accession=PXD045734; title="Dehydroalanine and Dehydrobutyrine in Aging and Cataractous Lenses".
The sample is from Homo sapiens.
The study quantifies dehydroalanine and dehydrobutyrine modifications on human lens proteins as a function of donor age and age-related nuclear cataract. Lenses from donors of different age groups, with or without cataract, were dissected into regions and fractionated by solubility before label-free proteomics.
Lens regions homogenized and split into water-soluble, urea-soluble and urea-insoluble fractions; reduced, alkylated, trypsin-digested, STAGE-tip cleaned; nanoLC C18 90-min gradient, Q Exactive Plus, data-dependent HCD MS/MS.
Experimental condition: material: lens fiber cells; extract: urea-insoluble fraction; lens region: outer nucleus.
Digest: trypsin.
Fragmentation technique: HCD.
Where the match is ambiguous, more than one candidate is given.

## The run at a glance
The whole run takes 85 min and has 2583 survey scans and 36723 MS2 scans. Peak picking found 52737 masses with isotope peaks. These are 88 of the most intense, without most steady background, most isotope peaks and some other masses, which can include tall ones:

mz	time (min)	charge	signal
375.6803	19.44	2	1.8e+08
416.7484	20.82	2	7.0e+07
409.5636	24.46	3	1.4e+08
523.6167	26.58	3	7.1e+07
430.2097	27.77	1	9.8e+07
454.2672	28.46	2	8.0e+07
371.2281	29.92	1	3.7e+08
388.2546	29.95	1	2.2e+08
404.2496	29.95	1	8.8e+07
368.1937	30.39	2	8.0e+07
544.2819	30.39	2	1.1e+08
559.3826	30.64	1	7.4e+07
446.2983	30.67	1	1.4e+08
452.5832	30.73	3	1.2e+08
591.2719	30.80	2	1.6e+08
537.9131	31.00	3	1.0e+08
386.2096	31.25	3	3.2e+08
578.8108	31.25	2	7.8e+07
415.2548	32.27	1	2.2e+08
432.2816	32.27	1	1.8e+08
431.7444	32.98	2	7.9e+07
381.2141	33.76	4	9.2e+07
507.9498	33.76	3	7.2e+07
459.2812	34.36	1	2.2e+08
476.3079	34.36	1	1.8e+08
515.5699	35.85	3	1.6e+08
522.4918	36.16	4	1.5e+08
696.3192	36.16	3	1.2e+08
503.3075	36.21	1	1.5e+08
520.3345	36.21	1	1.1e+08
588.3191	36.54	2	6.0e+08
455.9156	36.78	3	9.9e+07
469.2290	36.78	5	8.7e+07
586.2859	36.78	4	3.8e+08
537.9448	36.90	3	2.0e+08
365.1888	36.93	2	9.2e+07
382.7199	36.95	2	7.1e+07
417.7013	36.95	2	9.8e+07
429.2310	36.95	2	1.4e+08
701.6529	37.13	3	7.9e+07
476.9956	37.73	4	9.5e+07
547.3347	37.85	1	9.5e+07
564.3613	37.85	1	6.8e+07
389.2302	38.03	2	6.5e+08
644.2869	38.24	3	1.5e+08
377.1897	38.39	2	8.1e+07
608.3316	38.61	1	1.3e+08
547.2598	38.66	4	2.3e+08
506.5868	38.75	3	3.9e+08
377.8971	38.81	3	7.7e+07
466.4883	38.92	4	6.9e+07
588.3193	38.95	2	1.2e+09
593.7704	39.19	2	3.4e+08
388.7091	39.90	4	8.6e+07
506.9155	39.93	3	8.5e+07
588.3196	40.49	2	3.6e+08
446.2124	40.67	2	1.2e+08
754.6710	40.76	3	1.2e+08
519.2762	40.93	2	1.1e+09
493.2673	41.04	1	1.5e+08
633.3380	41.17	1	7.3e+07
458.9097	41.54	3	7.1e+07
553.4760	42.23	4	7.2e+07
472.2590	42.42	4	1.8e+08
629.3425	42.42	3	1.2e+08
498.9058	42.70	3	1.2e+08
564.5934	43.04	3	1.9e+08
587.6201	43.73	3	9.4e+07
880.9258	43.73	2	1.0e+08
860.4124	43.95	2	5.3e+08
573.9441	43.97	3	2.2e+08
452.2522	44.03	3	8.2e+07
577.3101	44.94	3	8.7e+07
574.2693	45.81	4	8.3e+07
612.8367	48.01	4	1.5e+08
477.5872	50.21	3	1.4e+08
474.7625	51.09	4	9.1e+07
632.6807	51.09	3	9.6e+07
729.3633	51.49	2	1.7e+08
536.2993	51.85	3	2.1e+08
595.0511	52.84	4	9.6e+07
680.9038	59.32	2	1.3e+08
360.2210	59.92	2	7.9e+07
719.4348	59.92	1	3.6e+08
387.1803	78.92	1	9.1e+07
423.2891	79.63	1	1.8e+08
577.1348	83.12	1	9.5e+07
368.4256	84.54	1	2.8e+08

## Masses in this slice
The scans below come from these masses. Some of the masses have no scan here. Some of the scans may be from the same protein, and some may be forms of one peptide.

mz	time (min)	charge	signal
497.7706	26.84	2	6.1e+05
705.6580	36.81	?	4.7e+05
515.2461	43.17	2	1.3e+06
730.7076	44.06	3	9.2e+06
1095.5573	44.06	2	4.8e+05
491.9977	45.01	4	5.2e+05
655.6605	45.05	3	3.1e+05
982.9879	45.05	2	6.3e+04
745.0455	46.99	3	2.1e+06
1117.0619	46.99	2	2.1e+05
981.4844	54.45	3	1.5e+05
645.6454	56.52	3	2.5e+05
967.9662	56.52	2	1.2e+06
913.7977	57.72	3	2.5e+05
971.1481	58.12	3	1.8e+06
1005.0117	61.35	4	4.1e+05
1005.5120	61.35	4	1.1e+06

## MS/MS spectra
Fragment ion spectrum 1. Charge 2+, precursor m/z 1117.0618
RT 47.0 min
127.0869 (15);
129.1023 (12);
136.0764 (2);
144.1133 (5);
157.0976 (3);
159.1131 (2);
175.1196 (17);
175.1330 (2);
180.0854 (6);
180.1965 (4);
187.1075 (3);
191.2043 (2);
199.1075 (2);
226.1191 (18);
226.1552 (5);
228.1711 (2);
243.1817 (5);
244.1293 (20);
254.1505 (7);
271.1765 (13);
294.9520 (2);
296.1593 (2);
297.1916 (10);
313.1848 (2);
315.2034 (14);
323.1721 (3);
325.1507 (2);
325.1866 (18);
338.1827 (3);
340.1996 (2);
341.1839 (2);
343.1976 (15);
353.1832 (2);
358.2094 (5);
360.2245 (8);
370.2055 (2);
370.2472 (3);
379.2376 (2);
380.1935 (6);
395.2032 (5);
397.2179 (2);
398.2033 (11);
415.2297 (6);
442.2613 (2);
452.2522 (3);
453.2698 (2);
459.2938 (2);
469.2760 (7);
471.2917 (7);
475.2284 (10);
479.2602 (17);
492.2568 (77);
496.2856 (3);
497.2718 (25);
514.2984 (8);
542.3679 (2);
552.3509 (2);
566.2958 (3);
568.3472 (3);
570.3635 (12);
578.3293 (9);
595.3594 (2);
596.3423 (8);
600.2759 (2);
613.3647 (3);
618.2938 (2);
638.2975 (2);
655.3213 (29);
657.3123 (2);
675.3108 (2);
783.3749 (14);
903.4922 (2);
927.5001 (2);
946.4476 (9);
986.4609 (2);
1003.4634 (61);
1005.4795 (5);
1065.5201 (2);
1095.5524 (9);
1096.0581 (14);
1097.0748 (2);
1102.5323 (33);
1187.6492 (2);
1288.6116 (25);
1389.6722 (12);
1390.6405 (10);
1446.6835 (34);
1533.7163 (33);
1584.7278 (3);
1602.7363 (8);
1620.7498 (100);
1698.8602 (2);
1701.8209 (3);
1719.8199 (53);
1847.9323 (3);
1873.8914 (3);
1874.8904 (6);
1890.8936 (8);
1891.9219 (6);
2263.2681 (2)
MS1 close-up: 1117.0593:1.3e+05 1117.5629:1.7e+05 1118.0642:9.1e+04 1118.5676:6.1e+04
Interpretation: VGSVK(carb)VSSGTWVGYQYPGYR (very likely)
Fragment matches:
mz,ion
129.1023,a2
136.0764,immonium Y
157.0976,b2
159.1131,int(SV-CO)
175.1196,y1
187.1075,int(SV)
226.1191,b3-H2O
243.1817,int(VK(carb)-CO)
244.1293,b3
271.1765,int(VK(carb))
315.2034,a4
325.1866,b4-H2O
338.1827,y2
340.1996,int(SVK(carb)-H2O)
343.1976,b4
358.2094,int(SVK(carb))
370.2472,int(VK(carb)V)
395.2032,y3
415.2297,int(GSVK(carb))
475.2284,y4-NH3
492.2568,y4
496.2856,b5-H2O
497.2718,b5-NH3
514.2984,b5
566.2958,b11++
595.3594,b6-H2O
596.3423,b6-NH3
613.3647,b6
638.2975,y5-NH3
655.3213,y5
783.3749,y6
927.5001,b10-H2O
946.4476,y7
1003.4634,y8
1102.5323,y9
1288.6116,y10
1389.6722,y11
1446.6835,y12
1533.7163,y13
1602.7363,y14-H2O
1620.7498,y14
1701.8209,y15-H2O
1719.8199,y15
1873.8914,y16-NH3
1874.8904,y16-NH3 iso1
1890.8936,y16

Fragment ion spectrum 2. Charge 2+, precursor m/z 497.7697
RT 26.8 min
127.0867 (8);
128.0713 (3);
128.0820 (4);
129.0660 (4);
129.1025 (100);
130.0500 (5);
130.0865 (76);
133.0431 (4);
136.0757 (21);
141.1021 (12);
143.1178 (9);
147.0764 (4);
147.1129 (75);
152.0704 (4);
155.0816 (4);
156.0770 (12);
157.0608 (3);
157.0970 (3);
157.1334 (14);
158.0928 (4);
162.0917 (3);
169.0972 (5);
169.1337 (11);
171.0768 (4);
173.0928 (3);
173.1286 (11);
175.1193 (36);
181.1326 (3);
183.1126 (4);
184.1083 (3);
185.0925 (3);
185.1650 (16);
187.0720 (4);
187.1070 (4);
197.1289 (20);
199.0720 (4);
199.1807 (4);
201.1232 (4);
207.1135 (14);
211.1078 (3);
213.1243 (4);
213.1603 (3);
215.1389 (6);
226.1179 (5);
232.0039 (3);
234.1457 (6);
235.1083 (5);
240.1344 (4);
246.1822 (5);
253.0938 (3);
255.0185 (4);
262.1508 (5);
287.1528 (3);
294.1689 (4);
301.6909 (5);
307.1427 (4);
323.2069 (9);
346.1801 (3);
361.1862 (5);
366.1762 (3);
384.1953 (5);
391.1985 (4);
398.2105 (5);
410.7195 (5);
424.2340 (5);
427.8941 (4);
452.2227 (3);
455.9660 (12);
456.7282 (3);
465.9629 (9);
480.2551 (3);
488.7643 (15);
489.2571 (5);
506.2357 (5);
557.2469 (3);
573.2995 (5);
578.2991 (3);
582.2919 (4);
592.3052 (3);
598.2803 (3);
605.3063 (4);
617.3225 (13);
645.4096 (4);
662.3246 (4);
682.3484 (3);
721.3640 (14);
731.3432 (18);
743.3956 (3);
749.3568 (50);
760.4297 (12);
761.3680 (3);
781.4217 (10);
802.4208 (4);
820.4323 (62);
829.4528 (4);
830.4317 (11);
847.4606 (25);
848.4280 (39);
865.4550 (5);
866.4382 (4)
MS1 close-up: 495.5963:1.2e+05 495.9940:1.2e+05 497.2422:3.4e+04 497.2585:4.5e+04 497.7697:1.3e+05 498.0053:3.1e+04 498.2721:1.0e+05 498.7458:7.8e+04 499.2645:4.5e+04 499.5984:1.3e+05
Interpretation: FSDRVGSVK (near certain)
Fragment matches:
mz,ion
129.1025,y1-H2O
130.0865,y1-NH3
147.1129,y1
187.1070,y4-NH3++
207.1135,a2
235.1083,b2
246.1822,y2
323.2069,y6++
366.1762,b7-H2O++
424.2340,y8++
488.7643,parent-H2O++
489.2571,parent-NH3++
506.2357,b4
605.3063,b5
645.4096,y6
662.3246,b6
721.3640,a7
731.3432,b7-H2O
743.3956,y7-NH3
749.3568,b7
760.4297,y7
820.4323,a8
829.4528,y8-H2O
847.4606,y8
848.4280,b8

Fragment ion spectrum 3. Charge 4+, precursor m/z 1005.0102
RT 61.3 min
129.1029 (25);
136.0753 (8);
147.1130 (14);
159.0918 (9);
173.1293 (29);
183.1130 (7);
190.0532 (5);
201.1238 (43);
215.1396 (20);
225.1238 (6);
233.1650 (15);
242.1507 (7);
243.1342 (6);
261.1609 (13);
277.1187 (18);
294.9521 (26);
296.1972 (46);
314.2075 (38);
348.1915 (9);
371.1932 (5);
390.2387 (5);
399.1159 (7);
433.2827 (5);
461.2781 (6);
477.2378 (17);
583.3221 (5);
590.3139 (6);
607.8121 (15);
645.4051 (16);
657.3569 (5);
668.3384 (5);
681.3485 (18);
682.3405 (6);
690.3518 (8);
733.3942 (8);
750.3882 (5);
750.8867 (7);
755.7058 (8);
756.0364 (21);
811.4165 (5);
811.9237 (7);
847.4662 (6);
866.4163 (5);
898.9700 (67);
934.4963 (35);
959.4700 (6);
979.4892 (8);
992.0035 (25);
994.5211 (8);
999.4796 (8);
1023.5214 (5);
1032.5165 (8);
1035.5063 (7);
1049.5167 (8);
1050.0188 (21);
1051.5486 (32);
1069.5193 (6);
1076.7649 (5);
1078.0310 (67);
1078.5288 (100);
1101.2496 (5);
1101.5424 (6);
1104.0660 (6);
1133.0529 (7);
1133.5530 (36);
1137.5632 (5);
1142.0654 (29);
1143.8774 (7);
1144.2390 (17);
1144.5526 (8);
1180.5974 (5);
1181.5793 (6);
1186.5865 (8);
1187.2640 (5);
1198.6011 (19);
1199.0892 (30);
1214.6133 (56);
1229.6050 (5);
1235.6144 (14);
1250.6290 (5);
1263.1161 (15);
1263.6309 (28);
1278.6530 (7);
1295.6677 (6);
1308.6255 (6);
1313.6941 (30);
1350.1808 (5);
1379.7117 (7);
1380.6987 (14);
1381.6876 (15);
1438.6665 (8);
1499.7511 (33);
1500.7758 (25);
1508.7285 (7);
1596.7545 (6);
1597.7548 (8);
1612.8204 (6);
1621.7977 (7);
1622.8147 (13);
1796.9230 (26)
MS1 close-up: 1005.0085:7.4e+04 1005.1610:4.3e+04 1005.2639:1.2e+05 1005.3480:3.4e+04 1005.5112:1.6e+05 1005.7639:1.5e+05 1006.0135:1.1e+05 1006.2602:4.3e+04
Compared with scan 2, the neutral mass is about 3022.49 Da heavier. Recurring here: scan 2's y1, y6 and y8.
Interpretation: ISLFEGANFKGNTIEIQGDDAPSLWVYGFSDRVGSVK (near certain)
Fragment matches:
mz,ion
129.1029,y1-H2O
136.0753,immonium Y
147.1130,y1
159.0918,immonium W
173.1293,a2
183.1130,b2-H2O
201.1238,b2
215.1396,int(TI)
225.1238,int(IE-H2O)
233.1650,int(LF-CO)
242.1507,int(IQ)
243.1342,int(IE)
261.1609,int(LF)
277.1187,int(FE)
296.1972,b3-H2O
314.2075,b3
348.1915,int(SLF)
371.1932,int(EIQ)
390.2387,y4
433.2827,a4
461.2781,b4
477.2378,int(SLFE)
583.3221,int(PSLWV)
590.3139,b5
607.8121,y11++
645.4051,y6
657.3569,y12++
681.3485,b13-H2O++
690.3518,b13++
750.3882,y13++
750.8867,y13++ iso1
811.4165,b15++
811.9237,b15++ iso1
847.4662,y8
898.9700,y16++
934.4963,y17++
979.4892,b9
992.0035,y18++
994.5211,y9
1049.5167,y19++
1051.5486,y10
1069.5193,y20-NH3++
1078.0310,y20++
1078.5288,y20++ iso1
1133.0529,y21-H2O++
1133.5530,y21-NH3++
1142.0654,y21++
1198.6011,y22++
1214.6133,y11
1250.6290,b24-H2O++
1263.1161,y23++
1278.6530,b12
1295.6677,y12-H2O
1313.6941,y12
1379.7117,b13
1499.7511,y13
1612.8204,y14
1621.7977,b15
1796.9230,y16

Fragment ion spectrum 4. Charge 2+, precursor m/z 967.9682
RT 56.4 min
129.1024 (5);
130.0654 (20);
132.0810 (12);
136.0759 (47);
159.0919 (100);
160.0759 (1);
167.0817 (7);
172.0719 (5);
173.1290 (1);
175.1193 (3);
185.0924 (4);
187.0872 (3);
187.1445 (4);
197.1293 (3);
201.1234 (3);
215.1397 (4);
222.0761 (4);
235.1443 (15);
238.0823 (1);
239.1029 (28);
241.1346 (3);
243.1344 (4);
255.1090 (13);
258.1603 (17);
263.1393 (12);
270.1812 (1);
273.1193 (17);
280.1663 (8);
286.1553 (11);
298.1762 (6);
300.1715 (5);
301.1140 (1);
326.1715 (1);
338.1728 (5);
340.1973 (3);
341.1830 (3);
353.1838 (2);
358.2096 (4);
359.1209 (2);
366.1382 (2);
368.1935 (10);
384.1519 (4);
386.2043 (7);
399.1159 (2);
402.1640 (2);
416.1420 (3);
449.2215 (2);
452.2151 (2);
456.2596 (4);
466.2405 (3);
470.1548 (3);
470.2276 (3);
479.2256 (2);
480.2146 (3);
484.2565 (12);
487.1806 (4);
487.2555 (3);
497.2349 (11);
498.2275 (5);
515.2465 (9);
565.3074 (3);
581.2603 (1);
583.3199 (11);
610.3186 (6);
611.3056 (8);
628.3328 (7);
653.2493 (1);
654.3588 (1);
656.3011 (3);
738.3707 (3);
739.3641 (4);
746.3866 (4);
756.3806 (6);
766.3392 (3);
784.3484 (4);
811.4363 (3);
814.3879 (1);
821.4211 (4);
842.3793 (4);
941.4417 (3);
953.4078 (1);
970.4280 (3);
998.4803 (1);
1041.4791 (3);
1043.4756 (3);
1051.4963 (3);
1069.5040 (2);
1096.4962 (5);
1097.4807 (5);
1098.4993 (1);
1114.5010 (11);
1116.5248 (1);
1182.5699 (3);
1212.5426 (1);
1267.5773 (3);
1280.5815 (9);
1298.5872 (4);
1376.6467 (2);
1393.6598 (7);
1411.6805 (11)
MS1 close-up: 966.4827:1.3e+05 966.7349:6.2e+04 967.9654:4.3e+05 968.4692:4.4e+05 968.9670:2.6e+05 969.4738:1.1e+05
Interpretation: GNTIEIQGDDAPSLWVYG (near certain)
Fragment matches:
mz,ion
136.0759,immonium Y
159.0919,immonium W
167.0817,int(PS-H2O)
172.0719,b2
173.1290,int(SL-CO)
185.0924,int(PS)
187.1445,int(TI-CO)
197.1293,int(TI-H2O)
201.1234,int(SL)
215.1397,int(TI)
235.1443,int(VY-CO)
239.1029,y2
243.1344,int(IE)
255.1090,b3-H2O
258.1603,int(WV-CO)
263.1393,int(VY)
273.1193,b3
280.1663,int(PSL-H2O)
286.1553,int(WV)
298.1762,int(PSL)
300.1715,int(LW)
301.1140,int(QGD)
338.1728,y3
358.2096,a4
359.1209,int(GDDA)
368.1935,b4-H2O
386.2043,b4
416.1420,int(QGDD)
449.2215,int(WVY)
484.2565,int(PSLW)
487.2555,a5
497.2349,b5-H2O
515.2465,b5
610.3186,b6-H2O
611.3056,b6-NH3
628.3328,b6
739.3641,b7-NH3
746.3866,int(PSLWVY)
821.4211,y7
1043.4756,b10
1096.4962,b11-H2O
1097.4807,b11-NH3
1114.5010,b11
1280.5815,b13-H2O
1298.5872,b13
1393.6598,b14-H2O
1411.6805,b14

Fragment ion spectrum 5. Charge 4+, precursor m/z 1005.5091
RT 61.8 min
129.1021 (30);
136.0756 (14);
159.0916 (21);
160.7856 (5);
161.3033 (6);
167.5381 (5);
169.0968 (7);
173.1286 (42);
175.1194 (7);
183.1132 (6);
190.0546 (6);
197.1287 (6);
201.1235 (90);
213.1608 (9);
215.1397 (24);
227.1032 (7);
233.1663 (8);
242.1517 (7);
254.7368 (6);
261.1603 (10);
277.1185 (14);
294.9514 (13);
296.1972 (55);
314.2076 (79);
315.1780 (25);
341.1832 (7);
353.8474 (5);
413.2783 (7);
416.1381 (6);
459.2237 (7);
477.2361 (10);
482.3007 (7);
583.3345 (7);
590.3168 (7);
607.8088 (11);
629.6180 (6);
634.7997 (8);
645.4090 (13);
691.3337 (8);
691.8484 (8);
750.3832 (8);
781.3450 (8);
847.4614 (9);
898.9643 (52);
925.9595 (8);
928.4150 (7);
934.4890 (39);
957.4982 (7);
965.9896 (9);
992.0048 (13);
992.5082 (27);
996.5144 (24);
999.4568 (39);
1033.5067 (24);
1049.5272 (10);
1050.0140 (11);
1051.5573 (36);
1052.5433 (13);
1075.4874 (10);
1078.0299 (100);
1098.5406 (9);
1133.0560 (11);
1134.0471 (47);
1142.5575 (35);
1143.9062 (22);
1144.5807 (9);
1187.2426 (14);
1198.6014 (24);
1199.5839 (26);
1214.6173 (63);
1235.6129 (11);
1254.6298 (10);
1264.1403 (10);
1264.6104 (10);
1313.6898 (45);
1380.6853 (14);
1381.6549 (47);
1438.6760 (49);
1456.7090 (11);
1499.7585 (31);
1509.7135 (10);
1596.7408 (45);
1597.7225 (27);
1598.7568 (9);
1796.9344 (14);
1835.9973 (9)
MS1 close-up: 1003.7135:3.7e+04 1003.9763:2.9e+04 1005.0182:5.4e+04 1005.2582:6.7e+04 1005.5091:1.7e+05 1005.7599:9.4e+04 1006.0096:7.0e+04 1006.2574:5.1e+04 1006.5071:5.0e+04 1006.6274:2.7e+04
Interpretation: ISLFEGANFKGN(deam)TIEIQGDDAPSLWVYGFSDRVGSVK selected as M+1 (likely)
Fragment matches:
mz,ion
129.1021,y1-H2O
136.0756,immonium Y
159.0916,immonium W
169.0968,int(AP)
173.1286,a2
183.1132,b2-H2O
197.1287,int(TI-H2O)
201.1235,b2
215.1397,int(TI)
233.1663,int(LF-CO)
242.1517,int(IQ)
261.1603,int(LF)
277.1185,int(FE)
296.1972,b3-H2O
314.2076,b3
416.1381,int(QGDD)
477.2361,int(SLFE)
590.3168,b5
607.8088,y11++
645.4090,y6
750.3832,y13++
847.4614,y8
898.9643,y16++
925.9595,y17-NH3++
934.4890,y17++
992.0048,y18++
992.5082,y18++ iso1
1049.5272,y19++
1051.5573,y10
1078.0299,y20++
1133.0560,y21-H2O++
1198.6014,y22++
1214.6173,y11
1235.6129,y34+++
1254.6298,y23-NH3++
1313.6898,y12
1380.6853,b13
1499.7585,y13
1796.9344,y16

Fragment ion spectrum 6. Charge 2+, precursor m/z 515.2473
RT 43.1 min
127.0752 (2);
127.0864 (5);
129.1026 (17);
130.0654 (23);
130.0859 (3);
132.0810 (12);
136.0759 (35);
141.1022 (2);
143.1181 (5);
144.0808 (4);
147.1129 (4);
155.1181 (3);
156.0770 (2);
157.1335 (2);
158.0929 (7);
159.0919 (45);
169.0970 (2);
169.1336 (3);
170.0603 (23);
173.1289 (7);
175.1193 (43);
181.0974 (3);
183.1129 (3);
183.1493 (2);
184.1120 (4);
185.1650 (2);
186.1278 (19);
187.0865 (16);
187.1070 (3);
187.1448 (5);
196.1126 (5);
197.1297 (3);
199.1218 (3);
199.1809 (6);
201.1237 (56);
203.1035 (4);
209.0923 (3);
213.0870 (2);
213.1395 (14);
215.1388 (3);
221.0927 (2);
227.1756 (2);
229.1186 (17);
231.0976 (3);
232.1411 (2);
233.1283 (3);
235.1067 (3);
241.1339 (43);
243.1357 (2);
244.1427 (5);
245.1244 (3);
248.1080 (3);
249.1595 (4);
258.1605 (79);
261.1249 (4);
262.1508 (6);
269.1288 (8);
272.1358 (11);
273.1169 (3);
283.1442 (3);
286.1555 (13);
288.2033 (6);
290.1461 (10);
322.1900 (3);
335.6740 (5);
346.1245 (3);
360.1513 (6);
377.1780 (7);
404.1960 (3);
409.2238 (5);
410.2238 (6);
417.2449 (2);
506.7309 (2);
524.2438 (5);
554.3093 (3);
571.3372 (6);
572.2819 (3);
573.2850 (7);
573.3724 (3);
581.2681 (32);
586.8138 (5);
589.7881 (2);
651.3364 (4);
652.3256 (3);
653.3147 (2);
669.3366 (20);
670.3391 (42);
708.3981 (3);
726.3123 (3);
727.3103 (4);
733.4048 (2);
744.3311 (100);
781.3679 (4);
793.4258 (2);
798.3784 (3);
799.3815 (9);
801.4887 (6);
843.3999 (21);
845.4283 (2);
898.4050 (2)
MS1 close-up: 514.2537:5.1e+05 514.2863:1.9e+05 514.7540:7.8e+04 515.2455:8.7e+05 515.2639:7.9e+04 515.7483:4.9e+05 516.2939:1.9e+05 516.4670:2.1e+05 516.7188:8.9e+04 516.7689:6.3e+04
Interpretation: WVYGFSDR (near certain)
Fragment matches:
mz,ion
136.0759,immonium Y
158.0929,y1-NH3
159.0919,immonium W
175.1193,y1
221.0927,int(YG)
235.1067,int(FS)
258.1605,a2
272.1358,y2-H2O
273.1169,y2-NH3
286.1555,b2
290.1461,y2
360.1513,y3-NH3
377.1780,y3
506.7309,parent-NH3++
524.2438,y4
581.2681,y5
653.3147,b5
727.3103,y6-NH3
744.3311,y6
843.3999,y7

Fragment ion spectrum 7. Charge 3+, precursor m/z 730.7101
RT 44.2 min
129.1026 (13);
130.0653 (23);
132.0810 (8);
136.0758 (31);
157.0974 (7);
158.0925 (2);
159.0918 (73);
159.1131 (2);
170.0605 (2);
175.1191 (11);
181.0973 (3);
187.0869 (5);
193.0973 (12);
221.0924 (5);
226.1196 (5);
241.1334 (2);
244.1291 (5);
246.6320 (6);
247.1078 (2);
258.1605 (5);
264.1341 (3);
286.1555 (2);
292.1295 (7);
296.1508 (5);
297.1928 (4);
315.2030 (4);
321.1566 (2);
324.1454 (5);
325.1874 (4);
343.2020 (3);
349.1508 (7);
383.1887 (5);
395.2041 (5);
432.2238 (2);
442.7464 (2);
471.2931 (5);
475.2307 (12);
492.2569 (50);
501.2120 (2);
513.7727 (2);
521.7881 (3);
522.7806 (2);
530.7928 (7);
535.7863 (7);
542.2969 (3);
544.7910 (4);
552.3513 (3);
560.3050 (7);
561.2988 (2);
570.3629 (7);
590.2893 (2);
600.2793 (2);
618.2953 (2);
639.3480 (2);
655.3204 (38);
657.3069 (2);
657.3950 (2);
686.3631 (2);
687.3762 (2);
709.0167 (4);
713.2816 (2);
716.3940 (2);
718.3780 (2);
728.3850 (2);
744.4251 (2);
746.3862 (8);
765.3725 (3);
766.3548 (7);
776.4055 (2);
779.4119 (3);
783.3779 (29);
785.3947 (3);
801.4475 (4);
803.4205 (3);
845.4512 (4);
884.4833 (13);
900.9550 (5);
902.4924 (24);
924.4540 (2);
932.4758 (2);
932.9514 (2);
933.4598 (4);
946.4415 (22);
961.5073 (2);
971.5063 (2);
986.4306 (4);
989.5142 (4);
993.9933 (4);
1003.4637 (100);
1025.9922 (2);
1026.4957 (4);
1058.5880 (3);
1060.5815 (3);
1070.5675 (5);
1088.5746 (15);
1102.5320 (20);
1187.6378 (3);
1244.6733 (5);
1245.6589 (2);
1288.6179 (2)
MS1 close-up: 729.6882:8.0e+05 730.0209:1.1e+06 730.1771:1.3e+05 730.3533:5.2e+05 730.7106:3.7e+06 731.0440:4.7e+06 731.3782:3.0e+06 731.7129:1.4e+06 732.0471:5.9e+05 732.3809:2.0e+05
Relative to scan 1, this peptide measures about 43.00 Da lighter. Shared peaks include scan 1's y3, y4, y5, y6, y7, y8, y9 and y10. Shifted by that mass, divided by the ion's charge: that scan's b5 to 471.2931, b6 to 570.3629, b11++ to 544.7910.
Interpretation: VGSVKVSSGTWVGYQYPGYR (near certain)
Fragment matches:
mz,ion
129.1026,a2
136.0758,immonium Y
157.0974,b2
158.0925,y1-NH3
159.0918,immonium W
175.1191,y1
193.0973,int(GY-CO)
221.0924,int(GY)
226.1196,b3-H2O
244.1291,b3
246.6320,y4++
258.1605,int(WV-CO)
264.1341,int(YQ-CO)
286.1555,int(WV)
292.1295,int(YQ)
315.2030,a4
321.1566,y2-NH3
325.1874,b4-H2O
343.2020,b4
349.1508,int(GYQ)
395.2041,y3
442.7464,b10-H2O++
471.2931,b5
475.2307,y4-NH3
492.2569,y4
535.7863,b11-H2O++
544.7910,b11++
552.3513,b6-H2O
570.3629,b6
655.3204,y5
657.3950,b7
744.4251,b8
766.3548,y6-NH3
783.3779,y6
801.4475,b9
884.4833,b10-H2O
902.4924,b10
924.4540,y16++
946.4415,y7
986.4306,y8-NH3
1003.4637,y8
1060.5815,a11
1070.5675,b11-H2O
1088.5746,b11
1102.5320,y9
1187.6378,b12
1244.6733,b13
1288.6179,y10

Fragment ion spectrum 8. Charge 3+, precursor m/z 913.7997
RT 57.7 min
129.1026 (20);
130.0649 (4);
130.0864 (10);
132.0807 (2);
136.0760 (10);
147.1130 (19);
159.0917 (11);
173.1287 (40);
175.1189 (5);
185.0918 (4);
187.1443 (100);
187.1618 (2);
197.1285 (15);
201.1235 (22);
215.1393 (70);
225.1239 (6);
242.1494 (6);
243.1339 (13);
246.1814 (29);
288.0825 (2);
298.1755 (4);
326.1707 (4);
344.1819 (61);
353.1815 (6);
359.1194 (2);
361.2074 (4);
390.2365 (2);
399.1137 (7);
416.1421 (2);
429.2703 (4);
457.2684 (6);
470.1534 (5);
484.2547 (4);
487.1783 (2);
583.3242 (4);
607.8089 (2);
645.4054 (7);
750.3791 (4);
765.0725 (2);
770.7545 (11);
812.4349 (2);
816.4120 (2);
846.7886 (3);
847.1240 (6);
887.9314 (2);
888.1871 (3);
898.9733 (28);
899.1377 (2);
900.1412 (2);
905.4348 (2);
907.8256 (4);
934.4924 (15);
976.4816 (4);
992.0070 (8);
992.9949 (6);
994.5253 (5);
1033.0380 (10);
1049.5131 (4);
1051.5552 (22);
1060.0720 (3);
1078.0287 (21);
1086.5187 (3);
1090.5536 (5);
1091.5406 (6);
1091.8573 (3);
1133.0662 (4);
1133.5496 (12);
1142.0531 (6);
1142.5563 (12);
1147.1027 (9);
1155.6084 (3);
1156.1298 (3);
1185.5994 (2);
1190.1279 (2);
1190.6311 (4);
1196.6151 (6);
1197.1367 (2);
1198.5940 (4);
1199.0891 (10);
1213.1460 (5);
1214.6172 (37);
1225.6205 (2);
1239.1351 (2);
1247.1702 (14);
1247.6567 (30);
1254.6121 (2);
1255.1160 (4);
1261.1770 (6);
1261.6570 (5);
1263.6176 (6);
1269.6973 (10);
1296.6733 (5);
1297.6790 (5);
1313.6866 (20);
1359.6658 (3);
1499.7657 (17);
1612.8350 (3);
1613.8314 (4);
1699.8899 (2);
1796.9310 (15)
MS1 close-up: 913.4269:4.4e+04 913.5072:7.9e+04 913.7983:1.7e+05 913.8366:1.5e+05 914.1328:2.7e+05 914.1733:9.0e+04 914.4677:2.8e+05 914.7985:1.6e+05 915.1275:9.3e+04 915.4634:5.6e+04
Against scan 3, the neutral mass is about 1277.63 Da lighter. Recurring here: that scan's y16, y16++, y17++, y18++, y19++, y20++, y21++ and y22++.
Interpretation: TIEIQGDDAPSLWVYGFSDRVGSVK (near certain)
Fragment matches:
mz,ion
129.1026,y1-H2O
130.0864,y1-NH3
136.0760,immonium Y
147.1130,y1
159.0917,immonium W
173.1287,int(SL-CO)
185.0918,int(PS)
187.1443,a2
197.1285,b2-H2O
201.1235,int(SL)
215.1393,b2
225.1239,int(IE-H2O)
242.1494,int(IQ)
243.1339,int(IE)
246.1814,y2
288.0825,int(GDD)
298.1755,int(PSL)
326.1707,b3-H2O
344.1819,b3
359.1194,int(GDDA)
390.2365,y4
416.1421,int(QGDD)
429.2703,a4
457.2684,b4
484.2547,int(PSLW)
583.3242,int(PSLWV)
607.8089,y11++
645.4054,y6
750.3791,y13++
898.9733,y16++
934.4924,y17++
992.0070,y18++
994.5253,y9
1049.5131,y19++
1051.5552,y10
1078.0287,y20++
1133.0662,y21-H2O++
1133.5496,y21-NH3++
1142.0531,y21++
1142.5563,y21++ iso1
1196.6151,y11-H2O
1198.5940,y22++
1199.0891,y22++ iso1
1214.6172,y11
1254.6121,y23-NH3++
1255.1160,y23-NH3++ iso1
1296.6733,y12-NH3
1297.6790,y12-NH3 iso1
1313.6866,y12
1499.7657,y13
1612.8350,y14
1613.8314,y14 iso1
1699.8899,y15
1796.9310,y16

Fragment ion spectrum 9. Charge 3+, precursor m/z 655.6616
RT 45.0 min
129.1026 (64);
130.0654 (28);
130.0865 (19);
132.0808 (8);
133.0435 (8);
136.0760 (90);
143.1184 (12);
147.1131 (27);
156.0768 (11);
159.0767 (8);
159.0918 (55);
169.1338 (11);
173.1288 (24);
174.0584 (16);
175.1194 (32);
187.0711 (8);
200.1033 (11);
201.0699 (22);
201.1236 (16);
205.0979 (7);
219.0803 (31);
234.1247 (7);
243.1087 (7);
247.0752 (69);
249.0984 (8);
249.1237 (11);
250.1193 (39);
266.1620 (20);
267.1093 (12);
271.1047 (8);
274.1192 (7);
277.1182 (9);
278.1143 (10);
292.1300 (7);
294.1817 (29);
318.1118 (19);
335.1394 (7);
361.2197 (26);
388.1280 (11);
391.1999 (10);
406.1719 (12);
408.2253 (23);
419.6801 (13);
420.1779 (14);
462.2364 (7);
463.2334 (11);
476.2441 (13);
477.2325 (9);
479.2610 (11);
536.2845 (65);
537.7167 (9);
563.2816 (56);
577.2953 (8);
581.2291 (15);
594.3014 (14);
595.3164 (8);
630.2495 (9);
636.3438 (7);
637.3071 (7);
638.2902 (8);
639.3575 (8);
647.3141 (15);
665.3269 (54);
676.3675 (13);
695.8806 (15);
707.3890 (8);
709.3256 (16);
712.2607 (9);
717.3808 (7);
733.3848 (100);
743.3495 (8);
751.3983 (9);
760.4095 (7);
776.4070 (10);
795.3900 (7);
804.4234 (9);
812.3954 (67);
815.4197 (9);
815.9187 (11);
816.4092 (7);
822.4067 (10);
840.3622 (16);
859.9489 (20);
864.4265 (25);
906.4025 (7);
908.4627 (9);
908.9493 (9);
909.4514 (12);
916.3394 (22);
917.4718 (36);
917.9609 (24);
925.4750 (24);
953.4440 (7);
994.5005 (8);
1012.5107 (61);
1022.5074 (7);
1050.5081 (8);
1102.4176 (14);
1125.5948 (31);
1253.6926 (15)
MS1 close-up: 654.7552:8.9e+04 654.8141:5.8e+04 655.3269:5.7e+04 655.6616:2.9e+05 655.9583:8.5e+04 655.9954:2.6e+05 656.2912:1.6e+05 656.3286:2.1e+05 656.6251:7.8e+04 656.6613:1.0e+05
Interpretation: MDAQEHKISLFEGANFK (near certain)
Fragment matches:
mz,ion
129.1026,y1-H2O
130.0865,y1-NH3
147.1131,y1
159.0767,int(DA-CO)
173.1288,int(IS-CO)
187.0711,int(DA)
200.1033,int(AQ)
201.1236,int(IS)
219.0803,a2
243.1087,int(GAN)
247.0752,b2
249.0984,int(EH-H2O)
249.1237,int(FE-CO)
266.1620,int(HK)
267.1093,int(EH)
277.1182,int(FE)
294.1817,y2
318.1118,b3
391.1999,y3-NH3
408.2253,y3
462.2364,y4-NH3
477.2325,b8++
479.2610,y4
536.2845,y5
577.2953,b10++
647.3141,y6-H2O
665.3269,y6
695.8806,y12++
751.3983,y13-H2O++
760.4095,y13++
812.3954,y7
815.4197,y14-H2O++
815.9187,y14-NH3++
840.3622,b7
859.9489,y15++
908.4627,y8-NH3
908.9493,y16-NH3++
909.4514,y16-NH3++ iso1
917.4718,y16++
925.4750,y8
953.4440,b8
994.5005,y9-H2O
1012.5107,y9
1125.5948,y10
1253.6926,y11

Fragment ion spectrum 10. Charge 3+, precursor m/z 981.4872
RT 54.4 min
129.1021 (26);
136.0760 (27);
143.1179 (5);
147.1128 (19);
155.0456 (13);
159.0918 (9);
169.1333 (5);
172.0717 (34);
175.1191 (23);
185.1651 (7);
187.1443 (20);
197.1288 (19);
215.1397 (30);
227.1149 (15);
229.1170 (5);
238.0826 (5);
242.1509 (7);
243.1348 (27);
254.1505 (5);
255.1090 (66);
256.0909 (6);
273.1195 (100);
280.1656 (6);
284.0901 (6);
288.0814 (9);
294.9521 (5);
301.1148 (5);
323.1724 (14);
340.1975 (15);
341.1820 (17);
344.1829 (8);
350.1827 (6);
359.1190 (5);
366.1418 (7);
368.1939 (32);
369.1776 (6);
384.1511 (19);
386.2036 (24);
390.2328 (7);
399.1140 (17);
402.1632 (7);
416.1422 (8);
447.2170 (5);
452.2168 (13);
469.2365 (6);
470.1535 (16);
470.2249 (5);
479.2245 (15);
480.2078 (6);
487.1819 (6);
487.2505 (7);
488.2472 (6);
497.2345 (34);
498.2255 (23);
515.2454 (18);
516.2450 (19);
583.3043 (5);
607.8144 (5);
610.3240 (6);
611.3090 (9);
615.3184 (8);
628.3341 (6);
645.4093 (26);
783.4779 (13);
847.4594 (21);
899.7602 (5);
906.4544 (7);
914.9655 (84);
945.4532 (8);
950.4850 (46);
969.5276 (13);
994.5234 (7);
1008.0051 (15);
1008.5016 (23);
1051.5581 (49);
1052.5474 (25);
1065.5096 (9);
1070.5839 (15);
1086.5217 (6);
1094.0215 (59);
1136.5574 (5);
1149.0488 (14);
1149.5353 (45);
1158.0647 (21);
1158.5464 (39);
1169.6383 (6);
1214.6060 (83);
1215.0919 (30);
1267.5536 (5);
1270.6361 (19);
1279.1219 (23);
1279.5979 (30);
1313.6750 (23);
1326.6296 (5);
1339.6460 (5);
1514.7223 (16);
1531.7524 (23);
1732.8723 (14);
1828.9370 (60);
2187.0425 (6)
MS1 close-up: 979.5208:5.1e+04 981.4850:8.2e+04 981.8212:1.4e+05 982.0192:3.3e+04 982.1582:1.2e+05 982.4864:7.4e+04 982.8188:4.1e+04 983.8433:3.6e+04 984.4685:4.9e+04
Against scan 8, the neutral mass is about 203.06 Da heavier. The peaks in common include scan 8's y1, y4, y6, y9, y10, y11, y11++ and y12.
Interpretation: GNTIEIQGDDAPSLW(diox)VYGFSDRVGSVK (very likely)
Fragment matches:
mz,ion
129.1021,y1-H2O
136.0760,immonium Y
147.1128,y1
155.0456,b2-NH3
159.0918,immonium W
172.0717,b2
187.1443,int(TI-CO)
197.1288,int(TI-H2O)
215.1397,int(TI)
242.1509,int(IQ)
243.1348,int(IE)
255.1090,b3-H2O
256.0909,b3-NH3
273.1195,b3
288.0814,int(GDD)
301.1148,int(QGD)
344.1829,int(TIE)
359.1190,int(GDDA)
368.1939,b4-H2O
369.1776,b4-NH3
386.2036,b4
390.2328,y4
416.1422,int(QGDD)
487.2505,a5
497.2345,b5-H2O
498.2255,b5-NH3
515.2454,b5
516.2450,int(PSLW(diox))
607.8144,y11++
610.3240,b6-H2O
611.3090,b6-NH3
615.3184,int(PSLW(diox)V)
628.3341,b6
645.4093,y6
847.4594,y8
906.4544,y16-NH3++
914.9655,y16++
950.4850,y17++
994.5234,y9
1008.0051,y18++
1008.5016,y18++ iso1
1051.5581,y10
1065.5096,y19++
1094.0215,y20++
1149.0488,y21-H2O++
1149.5353,y21-NH3++
1158.0647,y21++
1214.6060,y11
1279.1219,y23++
1313.6750,y12
1326.6296,y24-H2O++
1514.7223,y13-NH3
1531.7524,y13
1828.9370,y16
2187.0425,y20

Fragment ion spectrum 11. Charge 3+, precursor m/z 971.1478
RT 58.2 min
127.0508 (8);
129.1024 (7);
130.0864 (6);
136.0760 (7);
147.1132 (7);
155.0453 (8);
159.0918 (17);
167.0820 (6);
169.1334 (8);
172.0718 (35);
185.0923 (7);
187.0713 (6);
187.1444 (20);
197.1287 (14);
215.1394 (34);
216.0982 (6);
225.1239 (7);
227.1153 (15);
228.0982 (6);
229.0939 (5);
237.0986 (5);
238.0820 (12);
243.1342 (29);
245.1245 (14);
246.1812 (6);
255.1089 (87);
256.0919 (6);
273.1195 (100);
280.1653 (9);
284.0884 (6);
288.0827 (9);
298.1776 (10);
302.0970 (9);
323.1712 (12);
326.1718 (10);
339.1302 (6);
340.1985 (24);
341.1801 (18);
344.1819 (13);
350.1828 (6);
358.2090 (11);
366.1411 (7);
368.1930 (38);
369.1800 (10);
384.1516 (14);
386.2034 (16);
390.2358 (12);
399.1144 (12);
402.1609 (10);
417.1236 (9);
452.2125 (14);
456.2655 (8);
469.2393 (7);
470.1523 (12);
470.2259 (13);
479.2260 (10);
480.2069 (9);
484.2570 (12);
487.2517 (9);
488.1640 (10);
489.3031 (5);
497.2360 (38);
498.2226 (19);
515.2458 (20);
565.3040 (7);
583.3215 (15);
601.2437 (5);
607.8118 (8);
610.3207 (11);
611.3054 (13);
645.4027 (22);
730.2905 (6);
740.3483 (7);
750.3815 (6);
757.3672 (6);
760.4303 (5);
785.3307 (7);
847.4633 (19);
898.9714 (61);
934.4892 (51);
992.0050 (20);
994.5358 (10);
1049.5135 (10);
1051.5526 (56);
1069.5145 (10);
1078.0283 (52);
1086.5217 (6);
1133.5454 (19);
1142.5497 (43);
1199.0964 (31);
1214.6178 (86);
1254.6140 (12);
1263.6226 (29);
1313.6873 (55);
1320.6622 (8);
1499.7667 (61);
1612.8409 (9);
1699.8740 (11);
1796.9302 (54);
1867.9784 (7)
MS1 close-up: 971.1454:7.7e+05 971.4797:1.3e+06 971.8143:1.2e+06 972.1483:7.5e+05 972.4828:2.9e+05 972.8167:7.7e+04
Against scan 10, this peptide measures about 31.02 Da lighter. Shared peaks include scan 10's y4, y6, y8, y9, y10, y11, y11++ and y12. Shifted by that mass, divided by the ion's charge: that scan's y21++ to 1142.5497, y23++ to 1263.6226.
Interpretation: GNTIEIQ(deam)GDDAPSLWVYGFSDRVGSVK (near certain)
Fragment matches:
mz,ion
129.1024,y1-H2O
130.0864,y1-NH3
136.0760,immonium Y
147.1132,y1
155.0453,b2-NH3
159.0918,immonium W
167.0820,int(PS-H2O)
172.0718,b2
185.0923,int(PS)
187.0713,int(Q(deam)G)
187.1444,int(TI-CO)
197.1287,int(TI-H2O)
215.1394,int(TI)
216.0982,int(NT)
225.1239,int(IE-H2O)
243.1342,int(IE)
245.1245,a3
246.1812,y2
255.1089,b3-H2O
256.0919,b3-NH3
273.1195,b3
280.1653,int(PSL-H2O)
288.0827,int(GDD)
298.1776,int(PSL)
302.0970,int(Q(deam)GD)
326.1718,int(TIE-H2O)
344.1819,int(TIE)
358.2090,a4
368.1930,b4-H2O
369.1800,b4-NH3
386.2034,b4
390.2358,y4
417.1236,int(Q(deam)GDD)
484.2570,int(PSLW)
487.2517,a5
489.3031,y5
497.2360,b5-H2O
498.2226,b5-NH3
515.2458,b5
583.3215,int(PSLWV)
607.8118,y11++
610.3207,b6-H2O
611.3054,b6-NH3
645.4027,y6
740.3483,b7-NH3
750.3815,y13++
757.3672,b7
760.4303,y7
847.4633,y8
898.9714,y16++
934.4892,y17++
992.0050,y18++
994.5358,y9
1049.5135,y19++
1051.5526,y10
1069.5145,y20-NH3++
1078.0283,y20++
1133.5454,y21-H2O++
1142.5497,y21++
1199.0964,y22++
1214.6178,y11
1254.6140,y23-H2O++
1263.6226,y23++
1313.6873,y12
1499.7667,y13
1612.8409,y14
1699.8740,y15
1796.9302,y16
1867.9784,y17

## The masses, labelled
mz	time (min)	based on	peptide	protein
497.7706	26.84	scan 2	FSDRVGSVK	CRYBB1
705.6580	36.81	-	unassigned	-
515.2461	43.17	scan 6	WVYGFSDR	CRYBB1
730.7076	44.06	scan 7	VGSVKVSSGTWVGYQYPGYR	CRYBB1
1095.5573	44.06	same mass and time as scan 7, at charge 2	VGSVKVSSGTWVGYQYPGYR	CRYBB1
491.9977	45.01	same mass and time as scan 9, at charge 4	MDAQEHKISLFEGANFK	CRYBB1
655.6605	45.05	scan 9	MDAQEHKISLFEGANFK	CRYBB1
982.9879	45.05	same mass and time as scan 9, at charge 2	MDAQEHKISLFEGANFK	CRYBB1
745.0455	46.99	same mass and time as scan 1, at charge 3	VGSVK(carb)VSSGTWVGYQYPGYR	CRYBB1
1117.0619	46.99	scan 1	VGSVK(carb)VSSGTWVGYQYPGYR	CRYBB1
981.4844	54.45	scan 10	GNTIEIQGDDAPSLW(diox)VYGFSDRVGSVK	CRYBB1
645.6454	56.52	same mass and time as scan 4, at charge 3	GNTIEIQGDDAPSLWVYG	CRYBB1
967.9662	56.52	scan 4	GNTIEIQGDDAPSLWVYG	CRYBB1
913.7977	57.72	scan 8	TIEIQGDDAPSLWVYGFSDRVGSVK	CRYBB1
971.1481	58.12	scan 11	GNTIEIQ(deam)GDDAPSLWVYGFSDRVGSVK	CRYBB1
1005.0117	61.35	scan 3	ISLFEGANFKGNTIEIQGDDAPSLWVYGFSDRVGSVK	CRYBB1
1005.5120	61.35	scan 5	ISLFEGANFKGN(deam)TIEIQGDDAPSLWVYGFSDRVGSVK selected as M+1 (uncertain)	CRYBB1, if the peptide is right

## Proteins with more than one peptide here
- Scans 1, 2, 3, 4, 6, 7, 8, 9, 10 and 11: 8 peptides of Beta-crystallin B1 (CRYBB1, P53674). These scans cover residues 144-202 of its 252 residues. Scan 5 may belong here too.